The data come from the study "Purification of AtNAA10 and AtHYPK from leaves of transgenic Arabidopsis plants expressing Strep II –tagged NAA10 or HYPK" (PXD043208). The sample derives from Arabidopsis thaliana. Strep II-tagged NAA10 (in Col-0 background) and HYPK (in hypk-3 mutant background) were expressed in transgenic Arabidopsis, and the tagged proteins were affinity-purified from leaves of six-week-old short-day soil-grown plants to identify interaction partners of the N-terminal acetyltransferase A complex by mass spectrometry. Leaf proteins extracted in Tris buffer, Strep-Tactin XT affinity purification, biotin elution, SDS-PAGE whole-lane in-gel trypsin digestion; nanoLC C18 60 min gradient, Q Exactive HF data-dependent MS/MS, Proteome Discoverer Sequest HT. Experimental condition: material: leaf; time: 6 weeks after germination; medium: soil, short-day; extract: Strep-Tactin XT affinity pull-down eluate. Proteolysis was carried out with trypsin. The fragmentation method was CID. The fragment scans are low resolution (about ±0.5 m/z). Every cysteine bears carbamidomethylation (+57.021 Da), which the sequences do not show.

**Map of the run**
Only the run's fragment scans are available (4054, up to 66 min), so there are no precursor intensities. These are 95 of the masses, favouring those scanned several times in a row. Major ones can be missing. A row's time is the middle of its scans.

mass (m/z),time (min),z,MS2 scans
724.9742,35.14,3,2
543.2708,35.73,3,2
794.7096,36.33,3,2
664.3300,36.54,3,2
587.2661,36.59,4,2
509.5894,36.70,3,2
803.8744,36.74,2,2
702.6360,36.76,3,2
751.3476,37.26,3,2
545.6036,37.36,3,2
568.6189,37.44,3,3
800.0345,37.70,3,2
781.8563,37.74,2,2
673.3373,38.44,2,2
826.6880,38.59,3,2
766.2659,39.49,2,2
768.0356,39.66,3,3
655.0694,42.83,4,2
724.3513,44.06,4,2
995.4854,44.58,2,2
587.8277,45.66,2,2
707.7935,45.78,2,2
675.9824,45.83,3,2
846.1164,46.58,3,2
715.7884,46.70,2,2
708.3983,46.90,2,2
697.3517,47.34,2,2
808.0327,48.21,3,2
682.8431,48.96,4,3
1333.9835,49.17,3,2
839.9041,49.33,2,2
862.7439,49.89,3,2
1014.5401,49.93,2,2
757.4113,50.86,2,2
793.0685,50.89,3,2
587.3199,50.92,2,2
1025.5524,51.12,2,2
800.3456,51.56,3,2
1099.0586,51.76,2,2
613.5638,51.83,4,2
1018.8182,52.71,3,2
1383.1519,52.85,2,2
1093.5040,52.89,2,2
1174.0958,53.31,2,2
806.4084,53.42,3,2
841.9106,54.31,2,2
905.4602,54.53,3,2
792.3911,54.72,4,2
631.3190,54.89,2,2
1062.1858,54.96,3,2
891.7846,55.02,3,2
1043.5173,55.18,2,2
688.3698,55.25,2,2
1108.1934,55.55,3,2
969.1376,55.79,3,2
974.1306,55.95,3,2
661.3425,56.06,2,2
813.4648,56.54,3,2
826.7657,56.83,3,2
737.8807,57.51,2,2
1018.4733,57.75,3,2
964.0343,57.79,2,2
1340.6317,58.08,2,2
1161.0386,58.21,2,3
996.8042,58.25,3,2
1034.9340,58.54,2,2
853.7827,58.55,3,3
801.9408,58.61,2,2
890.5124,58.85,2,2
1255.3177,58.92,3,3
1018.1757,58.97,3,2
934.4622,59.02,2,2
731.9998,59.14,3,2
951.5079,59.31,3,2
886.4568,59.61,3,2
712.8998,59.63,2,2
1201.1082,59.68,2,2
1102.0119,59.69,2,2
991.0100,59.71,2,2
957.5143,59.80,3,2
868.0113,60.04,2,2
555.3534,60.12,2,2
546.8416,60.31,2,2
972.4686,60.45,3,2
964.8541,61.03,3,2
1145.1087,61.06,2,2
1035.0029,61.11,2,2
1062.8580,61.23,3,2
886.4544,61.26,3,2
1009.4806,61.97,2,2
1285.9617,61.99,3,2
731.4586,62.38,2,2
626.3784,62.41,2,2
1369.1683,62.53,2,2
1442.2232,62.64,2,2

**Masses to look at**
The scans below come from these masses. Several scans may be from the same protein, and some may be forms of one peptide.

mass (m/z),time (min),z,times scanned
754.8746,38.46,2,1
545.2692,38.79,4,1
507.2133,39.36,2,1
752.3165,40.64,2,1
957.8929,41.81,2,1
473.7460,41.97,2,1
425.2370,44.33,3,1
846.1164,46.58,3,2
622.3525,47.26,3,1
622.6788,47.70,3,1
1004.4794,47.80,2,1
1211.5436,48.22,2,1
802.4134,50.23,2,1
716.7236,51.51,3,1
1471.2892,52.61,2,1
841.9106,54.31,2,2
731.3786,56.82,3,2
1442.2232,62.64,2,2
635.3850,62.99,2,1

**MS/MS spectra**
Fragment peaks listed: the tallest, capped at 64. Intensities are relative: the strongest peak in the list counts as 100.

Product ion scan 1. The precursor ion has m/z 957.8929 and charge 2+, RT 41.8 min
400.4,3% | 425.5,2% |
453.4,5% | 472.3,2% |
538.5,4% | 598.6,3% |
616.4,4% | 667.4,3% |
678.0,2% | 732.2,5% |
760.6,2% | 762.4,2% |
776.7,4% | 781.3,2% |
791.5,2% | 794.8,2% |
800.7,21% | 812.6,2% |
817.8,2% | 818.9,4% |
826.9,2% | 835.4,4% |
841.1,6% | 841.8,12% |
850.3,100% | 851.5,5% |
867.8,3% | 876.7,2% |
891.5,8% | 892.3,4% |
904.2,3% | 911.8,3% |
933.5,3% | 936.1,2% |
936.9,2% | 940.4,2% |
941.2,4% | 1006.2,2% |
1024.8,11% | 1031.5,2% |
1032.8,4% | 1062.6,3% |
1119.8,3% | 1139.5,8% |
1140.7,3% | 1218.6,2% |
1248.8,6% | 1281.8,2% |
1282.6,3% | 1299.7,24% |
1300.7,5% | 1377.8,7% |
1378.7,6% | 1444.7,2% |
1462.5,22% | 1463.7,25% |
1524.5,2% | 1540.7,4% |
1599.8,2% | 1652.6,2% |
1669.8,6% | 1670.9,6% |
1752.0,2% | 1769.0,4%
Assignment: TDVHYCDNNEEYEVK [0.99]
Assignments: b4 = 453.4 | y4 = 538.5 | b5-H2O = 598.6 | b5 = 616.4 | y5 = 667.4 | y11²⁺ = 732.2 | b6 = 776.7 | y12²⁺ = 800.7 | y13²⁺ = 850.3 | b7 = 891.5 | b7+i = 892.3 | y8 = 1024.8 | b9 = 1119.8 | b10 = 1248.8 | y10-H2O = 1281.8 | y10 = 1299.7 | y10+i = 1300.7 | b11 = 1377.8 | b11+i = 1378.7 | y11-H2O = 1444.7 | y11 = 1462.5 | b12 = 1540.7 | y12 = 1599.8 | b13 = 1669.8 | b13+i = 1670.9 | b14 = 1769.0

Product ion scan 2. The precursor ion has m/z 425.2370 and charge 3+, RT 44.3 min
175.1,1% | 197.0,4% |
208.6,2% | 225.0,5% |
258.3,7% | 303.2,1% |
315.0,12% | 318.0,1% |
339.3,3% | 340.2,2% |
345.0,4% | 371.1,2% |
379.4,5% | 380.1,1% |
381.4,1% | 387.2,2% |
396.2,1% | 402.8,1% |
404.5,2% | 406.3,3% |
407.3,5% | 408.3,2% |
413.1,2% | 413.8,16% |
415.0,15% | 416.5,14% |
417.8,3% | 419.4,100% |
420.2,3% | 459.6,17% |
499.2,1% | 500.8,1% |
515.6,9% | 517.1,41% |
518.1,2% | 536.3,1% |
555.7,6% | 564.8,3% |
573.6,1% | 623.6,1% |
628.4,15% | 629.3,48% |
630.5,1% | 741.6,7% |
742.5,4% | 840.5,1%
Assignment: QLDCELVIRK [0.80] or QLDCEIVIRK [0.20]
Assignments under the best match: y4²⁺ = 258.3 | y5²⁺ or b5-H2O²⁺ = 315.0 | y8³⁺ = 345.0 | y6²⁺ = 379.4 | y3 = 416.5 | parent-H2O³⁺ = 419.4 | y7²⁺ = 459.6 | y4 = 515.6 | y8²⁺ or b4 = 517.1 | y5 = 628.4

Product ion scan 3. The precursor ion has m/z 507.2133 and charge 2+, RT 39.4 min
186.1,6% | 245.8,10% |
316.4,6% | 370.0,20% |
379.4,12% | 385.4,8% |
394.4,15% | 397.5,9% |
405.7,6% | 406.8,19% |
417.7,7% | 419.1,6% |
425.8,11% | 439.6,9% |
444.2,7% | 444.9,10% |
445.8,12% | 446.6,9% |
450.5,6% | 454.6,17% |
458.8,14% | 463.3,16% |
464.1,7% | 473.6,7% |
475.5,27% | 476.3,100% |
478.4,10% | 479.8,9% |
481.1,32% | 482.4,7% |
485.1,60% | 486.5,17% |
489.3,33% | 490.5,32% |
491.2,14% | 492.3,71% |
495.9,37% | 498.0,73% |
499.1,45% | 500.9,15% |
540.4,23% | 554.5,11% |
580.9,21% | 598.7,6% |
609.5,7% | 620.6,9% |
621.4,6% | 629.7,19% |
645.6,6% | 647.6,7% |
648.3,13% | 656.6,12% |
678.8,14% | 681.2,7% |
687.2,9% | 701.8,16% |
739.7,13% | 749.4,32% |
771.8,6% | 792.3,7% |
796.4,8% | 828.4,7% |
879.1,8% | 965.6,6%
Assignment: none found

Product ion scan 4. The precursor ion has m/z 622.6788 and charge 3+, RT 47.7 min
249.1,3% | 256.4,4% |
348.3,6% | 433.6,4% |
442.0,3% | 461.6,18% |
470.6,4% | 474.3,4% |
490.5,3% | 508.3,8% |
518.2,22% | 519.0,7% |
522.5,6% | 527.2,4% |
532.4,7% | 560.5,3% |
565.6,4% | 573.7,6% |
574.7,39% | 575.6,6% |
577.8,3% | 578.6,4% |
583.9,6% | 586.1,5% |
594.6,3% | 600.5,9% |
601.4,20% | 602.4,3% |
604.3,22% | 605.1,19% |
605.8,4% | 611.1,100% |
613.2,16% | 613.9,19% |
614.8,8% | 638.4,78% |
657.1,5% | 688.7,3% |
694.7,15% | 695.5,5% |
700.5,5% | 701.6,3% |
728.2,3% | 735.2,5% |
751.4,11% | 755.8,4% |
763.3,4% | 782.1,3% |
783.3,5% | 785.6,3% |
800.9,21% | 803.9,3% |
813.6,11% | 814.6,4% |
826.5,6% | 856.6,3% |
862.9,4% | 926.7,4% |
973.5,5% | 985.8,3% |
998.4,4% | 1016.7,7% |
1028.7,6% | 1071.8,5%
Assignment: QHVIIPN[+0.9840]HILVPEAER [0.95]
Assignments: b2-NH3 = 249.1 | b8-H2O²⁺ = 461.6 | b9-H2O²⁺ = 518.2 | y9²⁺ = 532.4 | b10²⁺ = 583.9 | y5 = 601.4 | y5+i = 602.4 | y11²⁺ = 638.4 | y12²⁺ = 694.7 | y13²⁺ = 751.4 | b14²⁺ = 782.1 | y14²⁺ = 800.9 | y7 = 813.6 | y7+i = 814.6 | y8 = 926.7

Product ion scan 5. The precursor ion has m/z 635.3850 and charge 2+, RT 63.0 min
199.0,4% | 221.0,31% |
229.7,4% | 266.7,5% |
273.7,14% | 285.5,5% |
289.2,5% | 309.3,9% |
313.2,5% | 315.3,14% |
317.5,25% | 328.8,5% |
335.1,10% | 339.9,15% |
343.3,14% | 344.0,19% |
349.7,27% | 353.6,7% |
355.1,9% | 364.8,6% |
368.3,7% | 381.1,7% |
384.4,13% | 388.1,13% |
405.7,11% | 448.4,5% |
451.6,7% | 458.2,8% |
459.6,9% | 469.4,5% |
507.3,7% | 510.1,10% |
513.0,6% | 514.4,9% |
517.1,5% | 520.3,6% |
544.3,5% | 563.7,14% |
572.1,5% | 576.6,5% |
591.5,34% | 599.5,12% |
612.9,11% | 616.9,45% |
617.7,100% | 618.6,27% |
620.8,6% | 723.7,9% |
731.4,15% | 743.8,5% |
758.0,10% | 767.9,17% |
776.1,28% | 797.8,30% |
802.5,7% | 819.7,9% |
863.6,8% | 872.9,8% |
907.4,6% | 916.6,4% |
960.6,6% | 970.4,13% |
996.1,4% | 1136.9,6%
Assignment: none found

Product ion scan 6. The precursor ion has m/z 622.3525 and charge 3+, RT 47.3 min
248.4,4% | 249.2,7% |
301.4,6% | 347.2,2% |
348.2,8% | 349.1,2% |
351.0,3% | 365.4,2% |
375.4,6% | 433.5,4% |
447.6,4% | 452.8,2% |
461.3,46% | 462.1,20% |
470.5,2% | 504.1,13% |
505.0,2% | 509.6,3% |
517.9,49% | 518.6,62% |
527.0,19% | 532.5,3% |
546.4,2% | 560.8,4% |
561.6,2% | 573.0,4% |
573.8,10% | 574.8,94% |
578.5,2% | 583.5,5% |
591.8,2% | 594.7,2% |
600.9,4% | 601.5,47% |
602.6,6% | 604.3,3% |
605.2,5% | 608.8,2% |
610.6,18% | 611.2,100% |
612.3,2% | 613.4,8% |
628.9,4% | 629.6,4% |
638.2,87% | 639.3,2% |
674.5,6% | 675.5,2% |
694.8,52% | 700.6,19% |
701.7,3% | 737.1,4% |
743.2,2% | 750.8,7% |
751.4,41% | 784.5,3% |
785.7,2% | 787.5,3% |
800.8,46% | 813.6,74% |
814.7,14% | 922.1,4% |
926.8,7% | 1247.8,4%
Against scan 4, the neutral mass is about 0.98 Da lighter. Recurring here: that scan's y5, y7, y8, y9²⁺, y11²⁺, y12²⁺, y13²⁺ and y14²⁺.
Assignment: QHVIIPNHILVPEAER [0.99]
Assignments: b2-NH3 = 249.2 | y5²⁺ = 301.4 | y6²⁺ = 351.0 | b3 = 365.4 | y3 = 375.4 | b4-NH3 or b8-H2O²⁺ = 461.3 | b8²⁺ = 470.5 | b9-H2O²⁺ = 517.9 | b9²⁺ = 527.0 | y9²⁺ = 532.5 | b10-H2O²⁺ = 574.8 | y5 = 601.5 | y5+i = 602.6 | y11²⁺ = 638.2 | y12²⁺ = 694.8 | y6 = 700.6 | y6+i = 701.7 | y13²⁺ = 751.4 | y14²⁺ = 800.8 | y7 = 813.6 | y7+i = 814.7 | y8 = 926.8

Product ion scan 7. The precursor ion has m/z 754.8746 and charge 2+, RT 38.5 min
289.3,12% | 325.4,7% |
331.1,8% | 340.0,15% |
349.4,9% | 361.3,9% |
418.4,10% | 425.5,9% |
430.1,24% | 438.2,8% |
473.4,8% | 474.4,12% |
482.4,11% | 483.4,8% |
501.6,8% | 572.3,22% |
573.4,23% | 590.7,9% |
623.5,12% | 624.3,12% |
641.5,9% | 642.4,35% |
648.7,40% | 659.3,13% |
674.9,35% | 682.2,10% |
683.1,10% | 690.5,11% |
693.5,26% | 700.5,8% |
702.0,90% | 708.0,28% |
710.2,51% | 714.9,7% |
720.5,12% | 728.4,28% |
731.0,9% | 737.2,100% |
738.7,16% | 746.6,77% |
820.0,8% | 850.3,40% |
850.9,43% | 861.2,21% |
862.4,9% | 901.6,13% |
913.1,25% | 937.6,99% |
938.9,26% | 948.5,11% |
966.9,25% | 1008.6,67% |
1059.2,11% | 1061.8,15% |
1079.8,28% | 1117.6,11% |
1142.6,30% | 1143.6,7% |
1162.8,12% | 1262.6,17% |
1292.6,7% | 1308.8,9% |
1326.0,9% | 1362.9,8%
Assignment: VTSAAAASSDPTTTTK [0.99]
Assignments: y3 = 349.4 | b5 = 430.1 | a6 = 473.4 | b6 = 501.6 | b7 = 572.3 | b8-H2O = 641.5 | y6 = 648.7 | b8 = 659.3 | b9-H2O = 728.4 | y8 = 850.3 | y9 = 937.6 | y10 = 1008.6 | y11 = 1079.8 | b13-H2O = 1142.6 | b13-H2O+i = 1143.6 | y14 = 1308.8 | b15 = 1362.9

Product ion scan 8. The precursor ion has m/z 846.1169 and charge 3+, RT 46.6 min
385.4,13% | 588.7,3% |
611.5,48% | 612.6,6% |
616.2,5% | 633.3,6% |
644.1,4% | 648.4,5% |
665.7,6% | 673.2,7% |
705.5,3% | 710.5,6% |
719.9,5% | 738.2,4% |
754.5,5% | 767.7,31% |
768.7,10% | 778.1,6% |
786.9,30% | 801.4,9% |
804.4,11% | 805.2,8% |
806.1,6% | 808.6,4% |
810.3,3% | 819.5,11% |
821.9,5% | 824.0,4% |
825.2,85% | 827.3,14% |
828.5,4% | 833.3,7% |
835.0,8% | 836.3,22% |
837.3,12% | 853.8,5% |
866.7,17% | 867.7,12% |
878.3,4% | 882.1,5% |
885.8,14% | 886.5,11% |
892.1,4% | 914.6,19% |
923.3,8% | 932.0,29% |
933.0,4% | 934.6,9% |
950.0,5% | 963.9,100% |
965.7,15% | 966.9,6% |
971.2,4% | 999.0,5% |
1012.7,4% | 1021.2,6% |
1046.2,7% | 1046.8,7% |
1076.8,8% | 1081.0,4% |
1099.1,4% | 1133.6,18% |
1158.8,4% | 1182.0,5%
Assignment: GIM[+15.9949]KPRPVSQAM[+15.9949]QDVVGVPEIPR [0.99]
Assignments: y3 = 385.4 | y5 = 611.5 | y5+i = 612.6 | y6 = 710.5 | y7 = 767.7 | y7+i = 768.7 | y22³⁺ or b15-H2O²⁺ = 827.3 | b15²⁺ = 836.3 | y8 = 866.7 | y8+i = 867.7 | b16²⁺ = 885.8 | b18²⁺ = 963.9 | y9 = 965.7 | y19²⁺ = 1046.2 | b20²⁺ = 1076.8 | b21²⁺ = 1133.6

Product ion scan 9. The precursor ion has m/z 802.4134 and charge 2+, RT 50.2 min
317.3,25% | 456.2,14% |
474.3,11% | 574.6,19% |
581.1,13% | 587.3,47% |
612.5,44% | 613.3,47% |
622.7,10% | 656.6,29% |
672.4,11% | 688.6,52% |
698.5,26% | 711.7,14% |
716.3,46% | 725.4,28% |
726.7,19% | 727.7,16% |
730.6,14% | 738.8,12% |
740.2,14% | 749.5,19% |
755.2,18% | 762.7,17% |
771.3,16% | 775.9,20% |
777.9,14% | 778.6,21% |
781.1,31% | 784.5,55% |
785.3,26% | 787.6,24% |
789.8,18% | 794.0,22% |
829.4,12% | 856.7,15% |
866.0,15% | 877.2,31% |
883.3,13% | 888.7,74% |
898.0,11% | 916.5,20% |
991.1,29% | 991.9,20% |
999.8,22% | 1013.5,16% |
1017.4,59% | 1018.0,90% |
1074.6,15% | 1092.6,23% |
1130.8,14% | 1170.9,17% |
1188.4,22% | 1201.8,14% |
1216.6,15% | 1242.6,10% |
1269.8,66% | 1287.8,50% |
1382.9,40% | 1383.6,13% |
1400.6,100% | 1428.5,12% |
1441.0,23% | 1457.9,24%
Assignment: SAEDAIESLNGTVIGK [0.99]
Assignments: y3 = 317.3 | b5-H2O = 456.2 | b5 = 474.3 | y6 = 574.6 | b6 = 587.3 | y7 = 688.6 | b7-H2O = 698.5 | b7 = 716.3 | y9 = 888.7 | b9 = 916.5 | b10-NH3 = 1013.5 | y10 = 1018.0 | y11 = 1130.8 | y12 = 1201.8 | b13-H2O = 1269.8 | b13 = 1287.8 | b14-H2O = 1382.9 | b14 = 1400.6 | b15 = 1457.9

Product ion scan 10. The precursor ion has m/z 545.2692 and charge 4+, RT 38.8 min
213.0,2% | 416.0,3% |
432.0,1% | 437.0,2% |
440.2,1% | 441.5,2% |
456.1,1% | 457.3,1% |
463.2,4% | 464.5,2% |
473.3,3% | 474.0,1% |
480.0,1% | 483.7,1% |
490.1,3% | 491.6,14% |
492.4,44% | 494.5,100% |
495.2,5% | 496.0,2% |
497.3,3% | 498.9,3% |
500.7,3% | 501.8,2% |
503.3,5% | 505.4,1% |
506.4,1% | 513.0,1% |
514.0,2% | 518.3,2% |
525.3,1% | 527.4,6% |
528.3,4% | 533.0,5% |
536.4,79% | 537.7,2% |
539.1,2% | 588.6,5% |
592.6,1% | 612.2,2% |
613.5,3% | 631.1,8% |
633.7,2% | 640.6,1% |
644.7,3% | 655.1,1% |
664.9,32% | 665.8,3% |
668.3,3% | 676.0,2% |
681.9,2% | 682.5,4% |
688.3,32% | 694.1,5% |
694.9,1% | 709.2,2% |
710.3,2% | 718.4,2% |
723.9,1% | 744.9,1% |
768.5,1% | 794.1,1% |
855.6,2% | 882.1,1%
Assignment: QASGFVNGEIVSFSFTSLCK [0.90]
Assignments: a5 = 463.2 | b5-H2O = 473.3 | b5 = 491.6 | y10²⁺ = 588.6

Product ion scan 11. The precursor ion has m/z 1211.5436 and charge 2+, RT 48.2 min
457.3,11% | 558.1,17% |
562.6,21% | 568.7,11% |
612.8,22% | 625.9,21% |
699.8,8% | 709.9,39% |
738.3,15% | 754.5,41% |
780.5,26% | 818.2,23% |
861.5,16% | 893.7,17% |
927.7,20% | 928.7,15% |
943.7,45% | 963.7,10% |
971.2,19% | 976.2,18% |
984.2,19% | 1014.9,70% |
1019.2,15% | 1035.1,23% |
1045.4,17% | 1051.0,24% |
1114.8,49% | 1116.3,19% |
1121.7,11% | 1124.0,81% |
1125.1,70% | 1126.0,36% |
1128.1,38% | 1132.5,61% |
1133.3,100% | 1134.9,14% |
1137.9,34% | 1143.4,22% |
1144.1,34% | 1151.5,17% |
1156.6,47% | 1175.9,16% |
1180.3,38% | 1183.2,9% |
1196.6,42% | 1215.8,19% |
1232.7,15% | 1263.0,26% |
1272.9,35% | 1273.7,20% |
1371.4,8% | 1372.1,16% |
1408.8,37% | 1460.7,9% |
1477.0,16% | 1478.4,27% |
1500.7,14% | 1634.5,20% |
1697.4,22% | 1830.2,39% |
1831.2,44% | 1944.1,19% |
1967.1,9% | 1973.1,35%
Assignment: SAPLSHNSQEVEESFAEEEFR [0.99]
Assignments: y4-H2O = 562.6 | y6 = 780.5 | y7 = 927.7 | y16²⁺ = 984.2 | y8 = 1014.9 | y10 = 1272.9 | y10+i = 1273.7 | b13 = 1408.8 | y12 = 1500.7 | y15 = 1830.2 | y15+i = 1831.2 | a18 = 1944.1 | y16 = 1967.1

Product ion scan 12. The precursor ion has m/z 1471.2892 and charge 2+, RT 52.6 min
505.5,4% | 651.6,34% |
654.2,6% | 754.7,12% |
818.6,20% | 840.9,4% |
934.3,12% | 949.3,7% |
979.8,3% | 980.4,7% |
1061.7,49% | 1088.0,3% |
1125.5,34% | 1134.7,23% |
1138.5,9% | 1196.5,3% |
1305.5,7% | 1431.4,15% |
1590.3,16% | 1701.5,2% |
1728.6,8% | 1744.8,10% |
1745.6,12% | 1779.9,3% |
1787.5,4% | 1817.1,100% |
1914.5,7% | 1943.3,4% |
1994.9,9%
Assignment: KIGAATNPIPVADISPTVAPPIPSEPM[+15.9949]NK [0.60] or other [0.40]
Assignments: y4 = 505.5 | y7 = 818.6 | y10 = 1125.5 | y22-H2O²⁺ = 1134.7 | y11 = 1196.5 | b19 = 1817.1

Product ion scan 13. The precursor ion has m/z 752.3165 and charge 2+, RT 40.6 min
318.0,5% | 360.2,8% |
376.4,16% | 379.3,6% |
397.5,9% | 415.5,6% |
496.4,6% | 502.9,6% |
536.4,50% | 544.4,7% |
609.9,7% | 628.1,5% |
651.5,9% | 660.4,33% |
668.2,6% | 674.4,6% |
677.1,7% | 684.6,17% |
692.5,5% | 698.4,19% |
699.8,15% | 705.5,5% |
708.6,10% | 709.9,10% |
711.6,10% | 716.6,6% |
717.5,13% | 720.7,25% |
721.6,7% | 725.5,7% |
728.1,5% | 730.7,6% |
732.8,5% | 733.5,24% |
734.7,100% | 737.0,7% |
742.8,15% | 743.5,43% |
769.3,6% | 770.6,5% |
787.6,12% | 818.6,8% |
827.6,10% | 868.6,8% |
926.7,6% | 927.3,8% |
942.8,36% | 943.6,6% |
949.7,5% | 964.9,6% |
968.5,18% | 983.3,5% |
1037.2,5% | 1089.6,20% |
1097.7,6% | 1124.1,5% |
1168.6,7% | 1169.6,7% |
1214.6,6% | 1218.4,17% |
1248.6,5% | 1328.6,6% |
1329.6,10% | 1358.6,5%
Assignment: ALTEM[+15.9949]N[+0.9840]GAYCSNR [0.99]
Assignments: y3 = 376.4 | b4-H2O = 397.5 | b4 = 415.5 | y4 = 536.4 | b5-H2O = 544.4 | y10²⁺ = 609.9 | y11-H2O²⁺ = 651.5 | y11²⁺ = 660.4 | y5 = 699.8 | b7-H2O = 716.6 | b7-NH3 = 717.5 | b7 = 734.7 | parent-H2O²⁺ = 743.5 | y6 = 770.6 | b8-H2O = 787.6 | y7 = 827.6 | y8 = 942.8 | y8+i = 943.6 | b9 = 968.5 | y9 = 1089.6 | y10 = 1218.4 | b12 = 1329.6

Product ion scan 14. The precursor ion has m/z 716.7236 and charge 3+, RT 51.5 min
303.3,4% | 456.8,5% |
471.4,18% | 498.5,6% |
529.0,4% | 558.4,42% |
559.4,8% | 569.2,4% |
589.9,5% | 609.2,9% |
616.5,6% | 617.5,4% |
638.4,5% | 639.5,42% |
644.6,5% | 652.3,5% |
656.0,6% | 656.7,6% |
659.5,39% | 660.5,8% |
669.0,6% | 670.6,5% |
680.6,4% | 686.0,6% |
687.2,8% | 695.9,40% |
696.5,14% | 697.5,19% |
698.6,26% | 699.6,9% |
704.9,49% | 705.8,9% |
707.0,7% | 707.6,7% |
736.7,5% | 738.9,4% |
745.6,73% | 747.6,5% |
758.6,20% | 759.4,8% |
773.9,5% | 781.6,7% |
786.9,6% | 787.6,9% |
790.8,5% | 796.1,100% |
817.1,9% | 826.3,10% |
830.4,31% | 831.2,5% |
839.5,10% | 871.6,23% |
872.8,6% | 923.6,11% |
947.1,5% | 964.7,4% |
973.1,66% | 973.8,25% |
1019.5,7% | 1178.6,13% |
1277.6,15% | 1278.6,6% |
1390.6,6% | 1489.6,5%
Assignment: LAALEASGSTNYVLVTSPAVGK [0.99]
Assignments: y3 = 303.3 | y5 = 471.4 | y6 = 558.4 | y6+i = 559.4 | b12²⁺ = 589.9 | b7-H2O = 638.4 | b13²⁺ = 639.5 | y7 = 659.5 | y7+i = 660.5 | b14-H2O²⁺ = 687.2 | b14²⁺ = 695.9 | b15²⁺ = 745.6 | y8 = 758.6 | y8+i = 759.4 | y16-H2O²⁺ = 781.6 | b16²⁺ = 796.1 | y17-H2O²⁺ = 817.1 | y17²⁺ = 826.3 | b17-H2O²⁺ = 830.4 | b17²⁺ = 839.5 | y9 = 871.6 | b19²⁺ = 923.6 | y19²⁺ = 947.1 | b20²⁺ = 973.1 | b12 = 1178.6 | b13 = 1277.6 | b13+i = 1278.6

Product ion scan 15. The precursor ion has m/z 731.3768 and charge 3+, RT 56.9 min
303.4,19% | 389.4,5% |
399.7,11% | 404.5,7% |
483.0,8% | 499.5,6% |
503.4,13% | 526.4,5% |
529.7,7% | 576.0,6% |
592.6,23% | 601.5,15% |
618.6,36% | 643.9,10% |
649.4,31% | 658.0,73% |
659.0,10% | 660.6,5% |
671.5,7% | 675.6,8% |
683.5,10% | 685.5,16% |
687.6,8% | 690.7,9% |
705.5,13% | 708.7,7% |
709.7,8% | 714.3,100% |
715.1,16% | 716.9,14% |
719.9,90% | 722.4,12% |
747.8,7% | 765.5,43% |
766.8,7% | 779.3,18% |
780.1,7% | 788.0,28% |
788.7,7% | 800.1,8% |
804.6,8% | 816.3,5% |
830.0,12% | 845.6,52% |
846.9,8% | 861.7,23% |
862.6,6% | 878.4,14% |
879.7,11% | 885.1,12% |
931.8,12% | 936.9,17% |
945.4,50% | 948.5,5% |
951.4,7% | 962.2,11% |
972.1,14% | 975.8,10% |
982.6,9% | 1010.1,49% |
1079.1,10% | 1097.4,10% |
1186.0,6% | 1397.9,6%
Assignment: QM[+15.9949]HIVYLANDILFDSLQR [0.98]
Assignments: y2 = 303.4 | y4 = 503.4 | b4 = 526.4 | b10-H2O²⁺ = 592.6 | b10²⁺ or y5-NH3 = 601.5 | y5 = 618.6 | b11²⁺ = 658.0 | b12-H2O²⁺ = 705.5 | b12²⁺ = 714.3 | y6 = 765.5 | b13-H2O²⁺ or b13-NH3²⁺ = 779.3 | b13²⁺ = 788.0 | b14²⁺ = 845.6 | y7 = 878.4 | b16²⁺ = 945.4

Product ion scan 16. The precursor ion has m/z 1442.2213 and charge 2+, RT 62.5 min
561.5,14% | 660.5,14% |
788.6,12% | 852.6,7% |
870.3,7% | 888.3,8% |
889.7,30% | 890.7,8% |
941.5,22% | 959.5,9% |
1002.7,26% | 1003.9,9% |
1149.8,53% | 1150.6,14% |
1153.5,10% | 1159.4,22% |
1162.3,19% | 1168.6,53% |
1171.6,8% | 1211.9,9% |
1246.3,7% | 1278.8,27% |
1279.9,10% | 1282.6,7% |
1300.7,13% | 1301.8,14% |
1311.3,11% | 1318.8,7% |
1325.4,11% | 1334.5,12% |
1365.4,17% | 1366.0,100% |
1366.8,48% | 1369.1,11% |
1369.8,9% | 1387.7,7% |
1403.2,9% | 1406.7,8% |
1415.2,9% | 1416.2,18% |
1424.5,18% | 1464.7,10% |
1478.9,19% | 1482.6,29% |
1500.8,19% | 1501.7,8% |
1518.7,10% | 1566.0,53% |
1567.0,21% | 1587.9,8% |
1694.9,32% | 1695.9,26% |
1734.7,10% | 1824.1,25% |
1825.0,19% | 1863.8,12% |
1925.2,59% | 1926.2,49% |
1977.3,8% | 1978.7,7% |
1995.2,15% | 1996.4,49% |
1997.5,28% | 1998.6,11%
Assignment: ESSASSPELATEESISEFLTQVTTLVK [0.99]
Assignments: y5 = 561.5 | y6 = 660.5 | y7 = 788.6 | b9-H2O = 870.3 | b9 = 888.3 | y8 = 889.7 | y8+i = 890.7 | b10-H2O = 941.5 | b10 = 959.5 | y9 = 1002.7 | y9+i = 1003.9 | y10 = 1149.8 | y10+i = 1150.6 | y21-H2O²⁺ = 1159.4 | y21²⁺ = 1168.6 | b12-H2O = 1171.6 | y22²⁺ = 1211.9 | y23-H2O²⁺ = 1246.3 | y11 = 1278.8 | y11+i = 1279.9 | b13-H2O = 1300.7 | b13 = 1318.8 | y25-H2O²⁺ = 1325.4 | y25²⁺ = 1334.5 | y12 = 1366.0 | y12+i = 1366.8 | b14-H2O = 1387.7 | y13 = 1478.9 | b15-H2O = 1500.8 | b15-H2O+i = 1501.7 | b15 = 1518.7 | y14 = 1566.0 | y14+i = 1567.0 | b16-H2O = 1587.9 | y15 = 1694.9 | y15+i = 1695.9 | b17 = 1734.7 | y16 = 1824.1 | y16+i = 1825.0 | b18-H2O = 1863.8 | y17 = 1925.2 | y17+i = 1926.2 | b19 = 1995.2 | y18 = 1996.4 | y18+i = 1997.5

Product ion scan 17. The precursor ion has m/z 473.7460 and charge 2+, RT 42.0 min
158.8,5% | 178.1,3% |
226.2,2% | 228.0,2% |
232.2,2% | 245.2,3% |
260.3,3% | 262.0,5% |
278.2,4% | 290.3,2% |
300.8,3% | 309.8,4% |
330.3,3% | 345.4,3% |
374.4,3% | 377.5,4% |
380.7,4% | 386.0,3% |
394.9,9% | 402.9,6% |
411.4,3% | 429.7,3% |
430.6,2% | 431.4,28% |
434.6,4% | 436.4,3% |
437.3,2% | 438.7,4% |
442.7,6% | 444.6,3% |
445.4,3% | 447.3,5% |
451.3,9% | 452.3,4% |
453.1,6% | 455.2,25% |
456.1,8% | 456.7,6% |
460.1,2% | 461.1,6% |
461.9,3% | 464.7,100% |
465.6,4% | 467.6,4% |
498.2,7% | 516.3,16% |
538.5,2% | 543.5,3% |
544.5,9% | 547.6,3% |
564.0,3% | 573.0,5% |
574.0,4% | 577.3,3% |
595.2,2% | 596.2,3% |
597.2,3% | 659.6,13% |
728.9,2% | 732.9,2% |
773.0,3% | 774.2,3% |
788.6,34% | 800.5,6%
Assignment: EDQISGVAK [0.98]
Assignments: y5 = 461.1 | parent-H2O²⁺ = 464.7 | b5 = 573.0

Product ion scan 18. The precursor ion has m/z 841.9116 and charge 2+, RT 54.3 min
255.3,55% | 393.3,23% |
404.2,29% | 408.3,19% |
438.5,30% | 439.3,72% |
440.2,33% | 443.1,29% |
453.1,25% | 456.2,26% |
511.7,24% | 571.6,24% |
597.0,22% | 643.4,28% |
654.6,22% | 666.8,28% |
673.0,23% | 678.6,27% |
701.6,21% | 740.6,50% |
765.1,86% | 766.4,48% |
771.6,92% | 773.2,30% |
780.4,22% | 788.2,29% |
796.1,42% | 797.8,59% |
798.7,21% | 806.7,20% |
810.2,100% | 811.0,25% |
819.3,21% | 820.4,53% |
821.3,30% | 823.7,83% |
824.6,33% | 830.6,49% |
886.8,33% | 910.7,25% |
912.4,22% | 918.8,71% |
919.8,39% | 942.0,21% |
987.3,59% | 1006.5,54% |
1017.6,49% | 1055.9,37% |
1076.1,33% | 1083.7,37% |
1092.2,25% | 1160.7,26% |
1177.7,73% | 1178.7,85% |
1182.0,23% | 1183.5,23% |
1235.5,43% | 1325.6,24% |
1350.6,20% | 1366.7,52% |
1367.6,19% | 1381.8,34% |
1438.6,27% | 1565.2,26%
Assignment: GPM[+15.9949]GFCVFGNVAIAAR [0.90]
Assignments: y14²⁺ = 765.1 | y8 = 771.6 | b8 = 912.4 | y9 = 918.8 | y9+i = 919.8 | y10 = 1017.6 | b10 = 1083.7 | y11-NH3 = 1160.7 | y11 = 1177.7 | b13 = 1366.7 | b13+i = 1367.6 | y13 = 1381.8

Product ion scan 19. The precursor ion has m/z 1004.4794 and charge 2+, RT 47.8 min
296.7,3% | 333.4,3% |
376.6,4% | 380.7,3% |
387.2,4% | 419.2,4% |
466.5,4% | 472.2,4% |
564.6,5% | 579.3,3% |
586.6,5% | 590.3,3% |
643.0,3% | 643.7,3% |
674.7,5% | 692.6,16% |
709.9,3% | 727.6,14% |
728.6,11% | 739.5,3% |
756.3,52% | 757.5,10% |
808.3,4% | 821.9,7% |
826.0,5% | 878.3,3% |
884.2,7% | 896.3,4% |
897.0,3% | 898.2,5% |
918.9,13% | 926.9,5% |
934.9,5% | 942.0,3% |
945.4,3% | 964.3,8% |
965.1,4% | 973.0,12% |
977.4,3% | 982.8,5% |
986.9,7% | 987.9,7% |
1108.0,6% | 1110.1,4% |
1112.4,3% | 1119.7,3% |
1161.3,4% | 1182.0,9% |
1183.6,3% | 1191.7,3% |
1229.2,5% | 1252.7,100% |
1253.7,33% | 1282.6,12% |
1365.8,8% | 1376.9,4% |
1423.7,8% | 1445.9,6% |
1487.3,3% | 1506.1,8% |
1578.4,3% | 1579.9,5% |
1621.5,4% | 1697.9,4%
Assignment: TAHEM[+15.9949]GIPCVAVYSTIDK [0.90]
Assignments: b7 = 756.3 | y16²⁺ = 918.9 | b10 = 1112.4 | b11 = 1183.6 | y11 = 1252.7 | y11+i = 1253.7 | b12 = 1282.6 | y12 = 1365.8 | b13 = 1445.9

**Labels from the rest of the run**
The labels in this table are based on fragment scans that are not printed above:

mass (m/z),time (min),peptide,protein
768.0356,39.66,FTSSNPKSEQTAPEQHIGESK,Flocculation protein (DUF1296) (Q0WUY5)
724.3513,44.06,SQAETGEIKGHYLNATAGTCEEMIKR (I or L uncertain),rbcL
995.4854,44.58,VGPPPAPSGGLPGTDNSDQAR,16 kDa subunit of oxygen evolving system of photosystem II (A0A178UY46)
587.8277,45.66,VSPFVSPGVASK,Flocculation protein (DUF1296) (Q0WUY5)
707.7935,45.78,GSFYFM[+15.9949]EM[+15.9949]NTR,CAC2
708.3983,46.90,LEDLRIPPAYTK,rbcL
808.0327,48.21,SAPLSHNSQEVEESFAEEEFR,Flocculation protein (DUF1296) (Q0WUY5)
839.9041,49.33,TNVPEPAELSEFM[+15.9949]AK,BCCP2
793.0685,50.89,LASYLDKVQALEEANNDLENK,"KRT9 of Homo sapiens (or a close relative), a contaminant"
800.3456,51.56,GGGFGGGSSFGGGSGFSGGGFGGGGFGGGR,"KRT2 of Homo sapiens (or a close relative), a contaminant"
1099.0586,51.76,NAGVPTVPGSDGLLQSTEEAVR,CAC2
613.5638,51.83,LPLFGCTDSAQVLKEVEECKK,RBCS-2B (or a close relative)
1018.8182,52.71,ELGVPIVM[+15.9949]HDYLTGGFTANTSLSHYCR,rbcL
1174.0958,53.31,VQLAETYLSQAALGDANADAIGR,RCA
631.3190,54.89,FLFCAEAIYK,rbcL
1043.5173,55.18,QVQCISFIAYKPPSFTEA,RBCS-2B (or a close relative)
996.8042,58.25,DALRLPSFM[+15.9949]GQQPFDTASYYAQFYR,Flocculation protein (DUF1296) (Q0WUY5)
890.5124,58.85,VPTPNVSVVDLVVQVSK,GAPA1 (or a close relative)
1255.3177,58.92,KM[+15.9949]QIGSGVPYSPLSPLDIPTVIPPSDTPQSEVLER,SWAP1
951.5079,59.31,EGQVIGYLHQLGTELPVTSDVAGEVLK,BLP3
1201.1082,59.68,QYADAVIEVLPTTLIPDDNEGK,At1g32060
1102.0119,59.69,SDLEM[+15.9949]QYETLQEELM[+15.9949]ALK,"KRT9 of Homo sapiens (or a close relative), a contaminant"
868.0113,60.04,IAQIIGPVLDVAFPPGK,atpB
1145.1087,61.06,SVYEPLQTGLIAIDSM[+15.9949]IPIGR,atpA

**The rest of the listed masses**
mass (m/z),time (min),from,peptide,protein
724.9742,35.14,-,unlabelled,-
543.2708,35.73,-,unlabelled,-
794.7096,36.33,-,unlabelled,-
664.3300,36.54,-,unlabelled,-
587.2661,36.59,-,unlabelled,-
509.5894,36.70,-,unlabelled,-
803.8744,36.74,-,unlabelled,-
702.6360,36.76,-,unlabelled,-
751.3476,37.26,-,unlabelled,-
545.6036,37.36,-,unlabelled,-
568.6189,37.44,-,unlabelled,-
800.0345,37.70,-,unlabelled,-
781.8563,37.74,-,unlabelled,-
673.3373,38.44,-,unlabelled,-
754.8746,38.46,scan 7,VTSAAAASSDPTTTTK,hypothetical protein (A0A178UX40)
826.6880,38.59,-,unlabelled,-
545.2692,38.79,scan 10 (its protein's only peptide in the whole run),QASGFVNGEIVSFSFTSLCK,F21J9.9 (Q9FYM0) (rests on one peptide)
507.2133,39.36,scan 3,unlabelled,-
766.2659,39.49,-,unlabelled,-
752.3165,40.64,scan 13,ALTEM[+15.9949]N[+0.9840]GAYCSNR,RBP47B
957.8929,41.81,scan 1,TDVHYCDNNEEYEVK,MD-2-related lipid recognition domain-containing protein / ML domain-containing protein (F4J7G5)
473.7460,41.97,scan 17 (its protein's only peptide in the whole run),EDQISGVAK,Amine oxidase (A0A5S9WPB5) (rests on one peptide)
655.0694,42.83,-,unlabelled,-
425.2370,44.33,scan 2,QLDCELVIRK (I or L uncertain),BCCP1 (or a close relative)
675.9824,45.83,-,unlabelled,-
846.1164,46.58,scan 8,GIM[+15.9949]KPRPVSQAM[+15.9949]QDVVGVPEIPR,hypothetical protein (A0A178UX40)
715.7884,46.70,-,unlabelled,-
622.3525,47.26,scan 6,QHVIIPNHILVPEAER,Flocculation protein (DUF1296) (Q0WUY5)
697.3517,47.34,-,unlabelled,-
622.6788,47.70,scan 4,QHVIIPN[+0.9840]HILVPEAER,Flocculation protein (DUF1296) (Q0WUY5)
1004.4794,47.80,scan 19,TAHEM[+15.9949]GIPCVAVYSTIDK,CAC2
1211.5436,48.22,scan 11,SAPLSHNSQEVEESFAEEEFR,Flocculation protein (DUF1296) (Q0WUY5)
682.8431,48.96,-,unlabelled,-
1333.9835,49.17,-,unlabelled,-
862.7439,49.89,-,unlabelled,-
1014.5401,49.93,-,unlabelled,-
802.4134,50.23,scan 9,SAEDAIESLNGTVIGK,RBP47B
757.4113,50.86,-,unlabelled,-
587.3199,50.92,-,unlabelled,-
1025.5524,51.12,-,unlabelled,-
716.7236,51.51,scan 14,LAALEASGSTNYVLVTSPAVGK,BLP3
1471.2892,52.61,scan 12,KIGAATNPIPVADISPTVAPPIPSEPM[+15.9949]NK (uncertain),"BLP3, if the peptide is right"
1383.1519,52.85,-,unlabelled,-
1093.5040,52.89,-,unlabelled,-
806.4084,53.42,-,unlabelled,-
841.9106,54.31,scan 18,GPM[+15.9949]GFCVFGNVAIAAR,HDA14
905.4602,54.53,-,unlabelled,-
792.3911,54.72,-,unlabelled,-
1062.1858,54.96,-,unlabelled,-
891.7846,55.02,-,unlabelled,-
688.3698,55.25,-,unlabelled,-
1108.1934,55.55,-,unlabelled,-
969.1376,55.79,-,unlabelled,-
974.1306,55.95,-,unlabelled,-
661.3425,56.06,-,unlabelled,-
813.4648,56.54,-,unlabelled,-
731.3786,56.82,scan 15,QM[+15.9949]HIVYLANDILFDSLQR,SWAP1
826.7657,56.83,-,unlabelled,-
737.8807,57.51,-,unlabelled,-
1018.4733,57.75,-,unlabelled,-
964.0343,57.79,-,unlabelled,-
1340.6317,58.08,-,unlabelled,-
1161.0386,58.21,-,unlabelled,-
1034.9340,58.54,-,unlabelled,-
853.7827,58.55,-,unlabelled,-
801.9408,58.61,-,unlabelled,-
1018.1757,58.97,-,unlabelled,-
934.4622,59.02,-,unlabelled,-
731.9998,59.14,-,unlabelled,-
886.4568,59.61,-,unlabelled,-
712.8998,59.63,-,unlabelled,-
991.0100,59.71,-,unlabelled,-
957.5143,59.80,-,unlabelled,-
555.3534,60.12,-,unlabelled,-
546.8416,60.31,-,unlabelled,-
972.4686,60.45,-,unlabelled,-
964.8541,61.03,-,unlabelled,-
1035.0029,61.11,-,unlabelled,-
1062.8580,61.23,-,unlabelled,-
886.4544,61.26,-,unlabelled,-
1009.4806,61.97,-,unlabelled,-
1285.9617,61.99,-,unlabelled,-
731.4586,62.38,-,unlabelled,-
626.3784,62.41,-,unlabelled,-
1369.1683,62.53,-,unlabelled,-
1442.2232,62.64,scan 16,ESSASSPELATEESISEFLTQVTTLVK,BCCP1
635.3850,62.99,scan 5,unlabelled,-

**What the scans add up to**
- Scans 2 and 16: 2 peptides of Biotin carboxyl carrier protein of acetyl-CoA carboxylase 1, chloroplastic (BCCP1, Q42533). These scans cover residues 94-120 and 134-143 of its 280 residues. 1 of the peptides could also come from a close relative.
- Scans 4, 6 and 11: 2 peptides of Flocculation protein (DUF1296) (At3g07660, Q0WUY5). These scans cover residues 367-382 and 410-430 of its 841 residues.
- Scans 7 and 8: 2 peptides of hypothetical protein (At4g34290, A0A178UX40). These scans cover residues 46-61 and 67-89 of its 144 residues.
- Scans 9 and 13: 2 peptides of Polyadenylate-binding protein RBP47B (RBP47B, Q0WW84). These scans cover residues 260-272 and 368-383 of its 435 residues.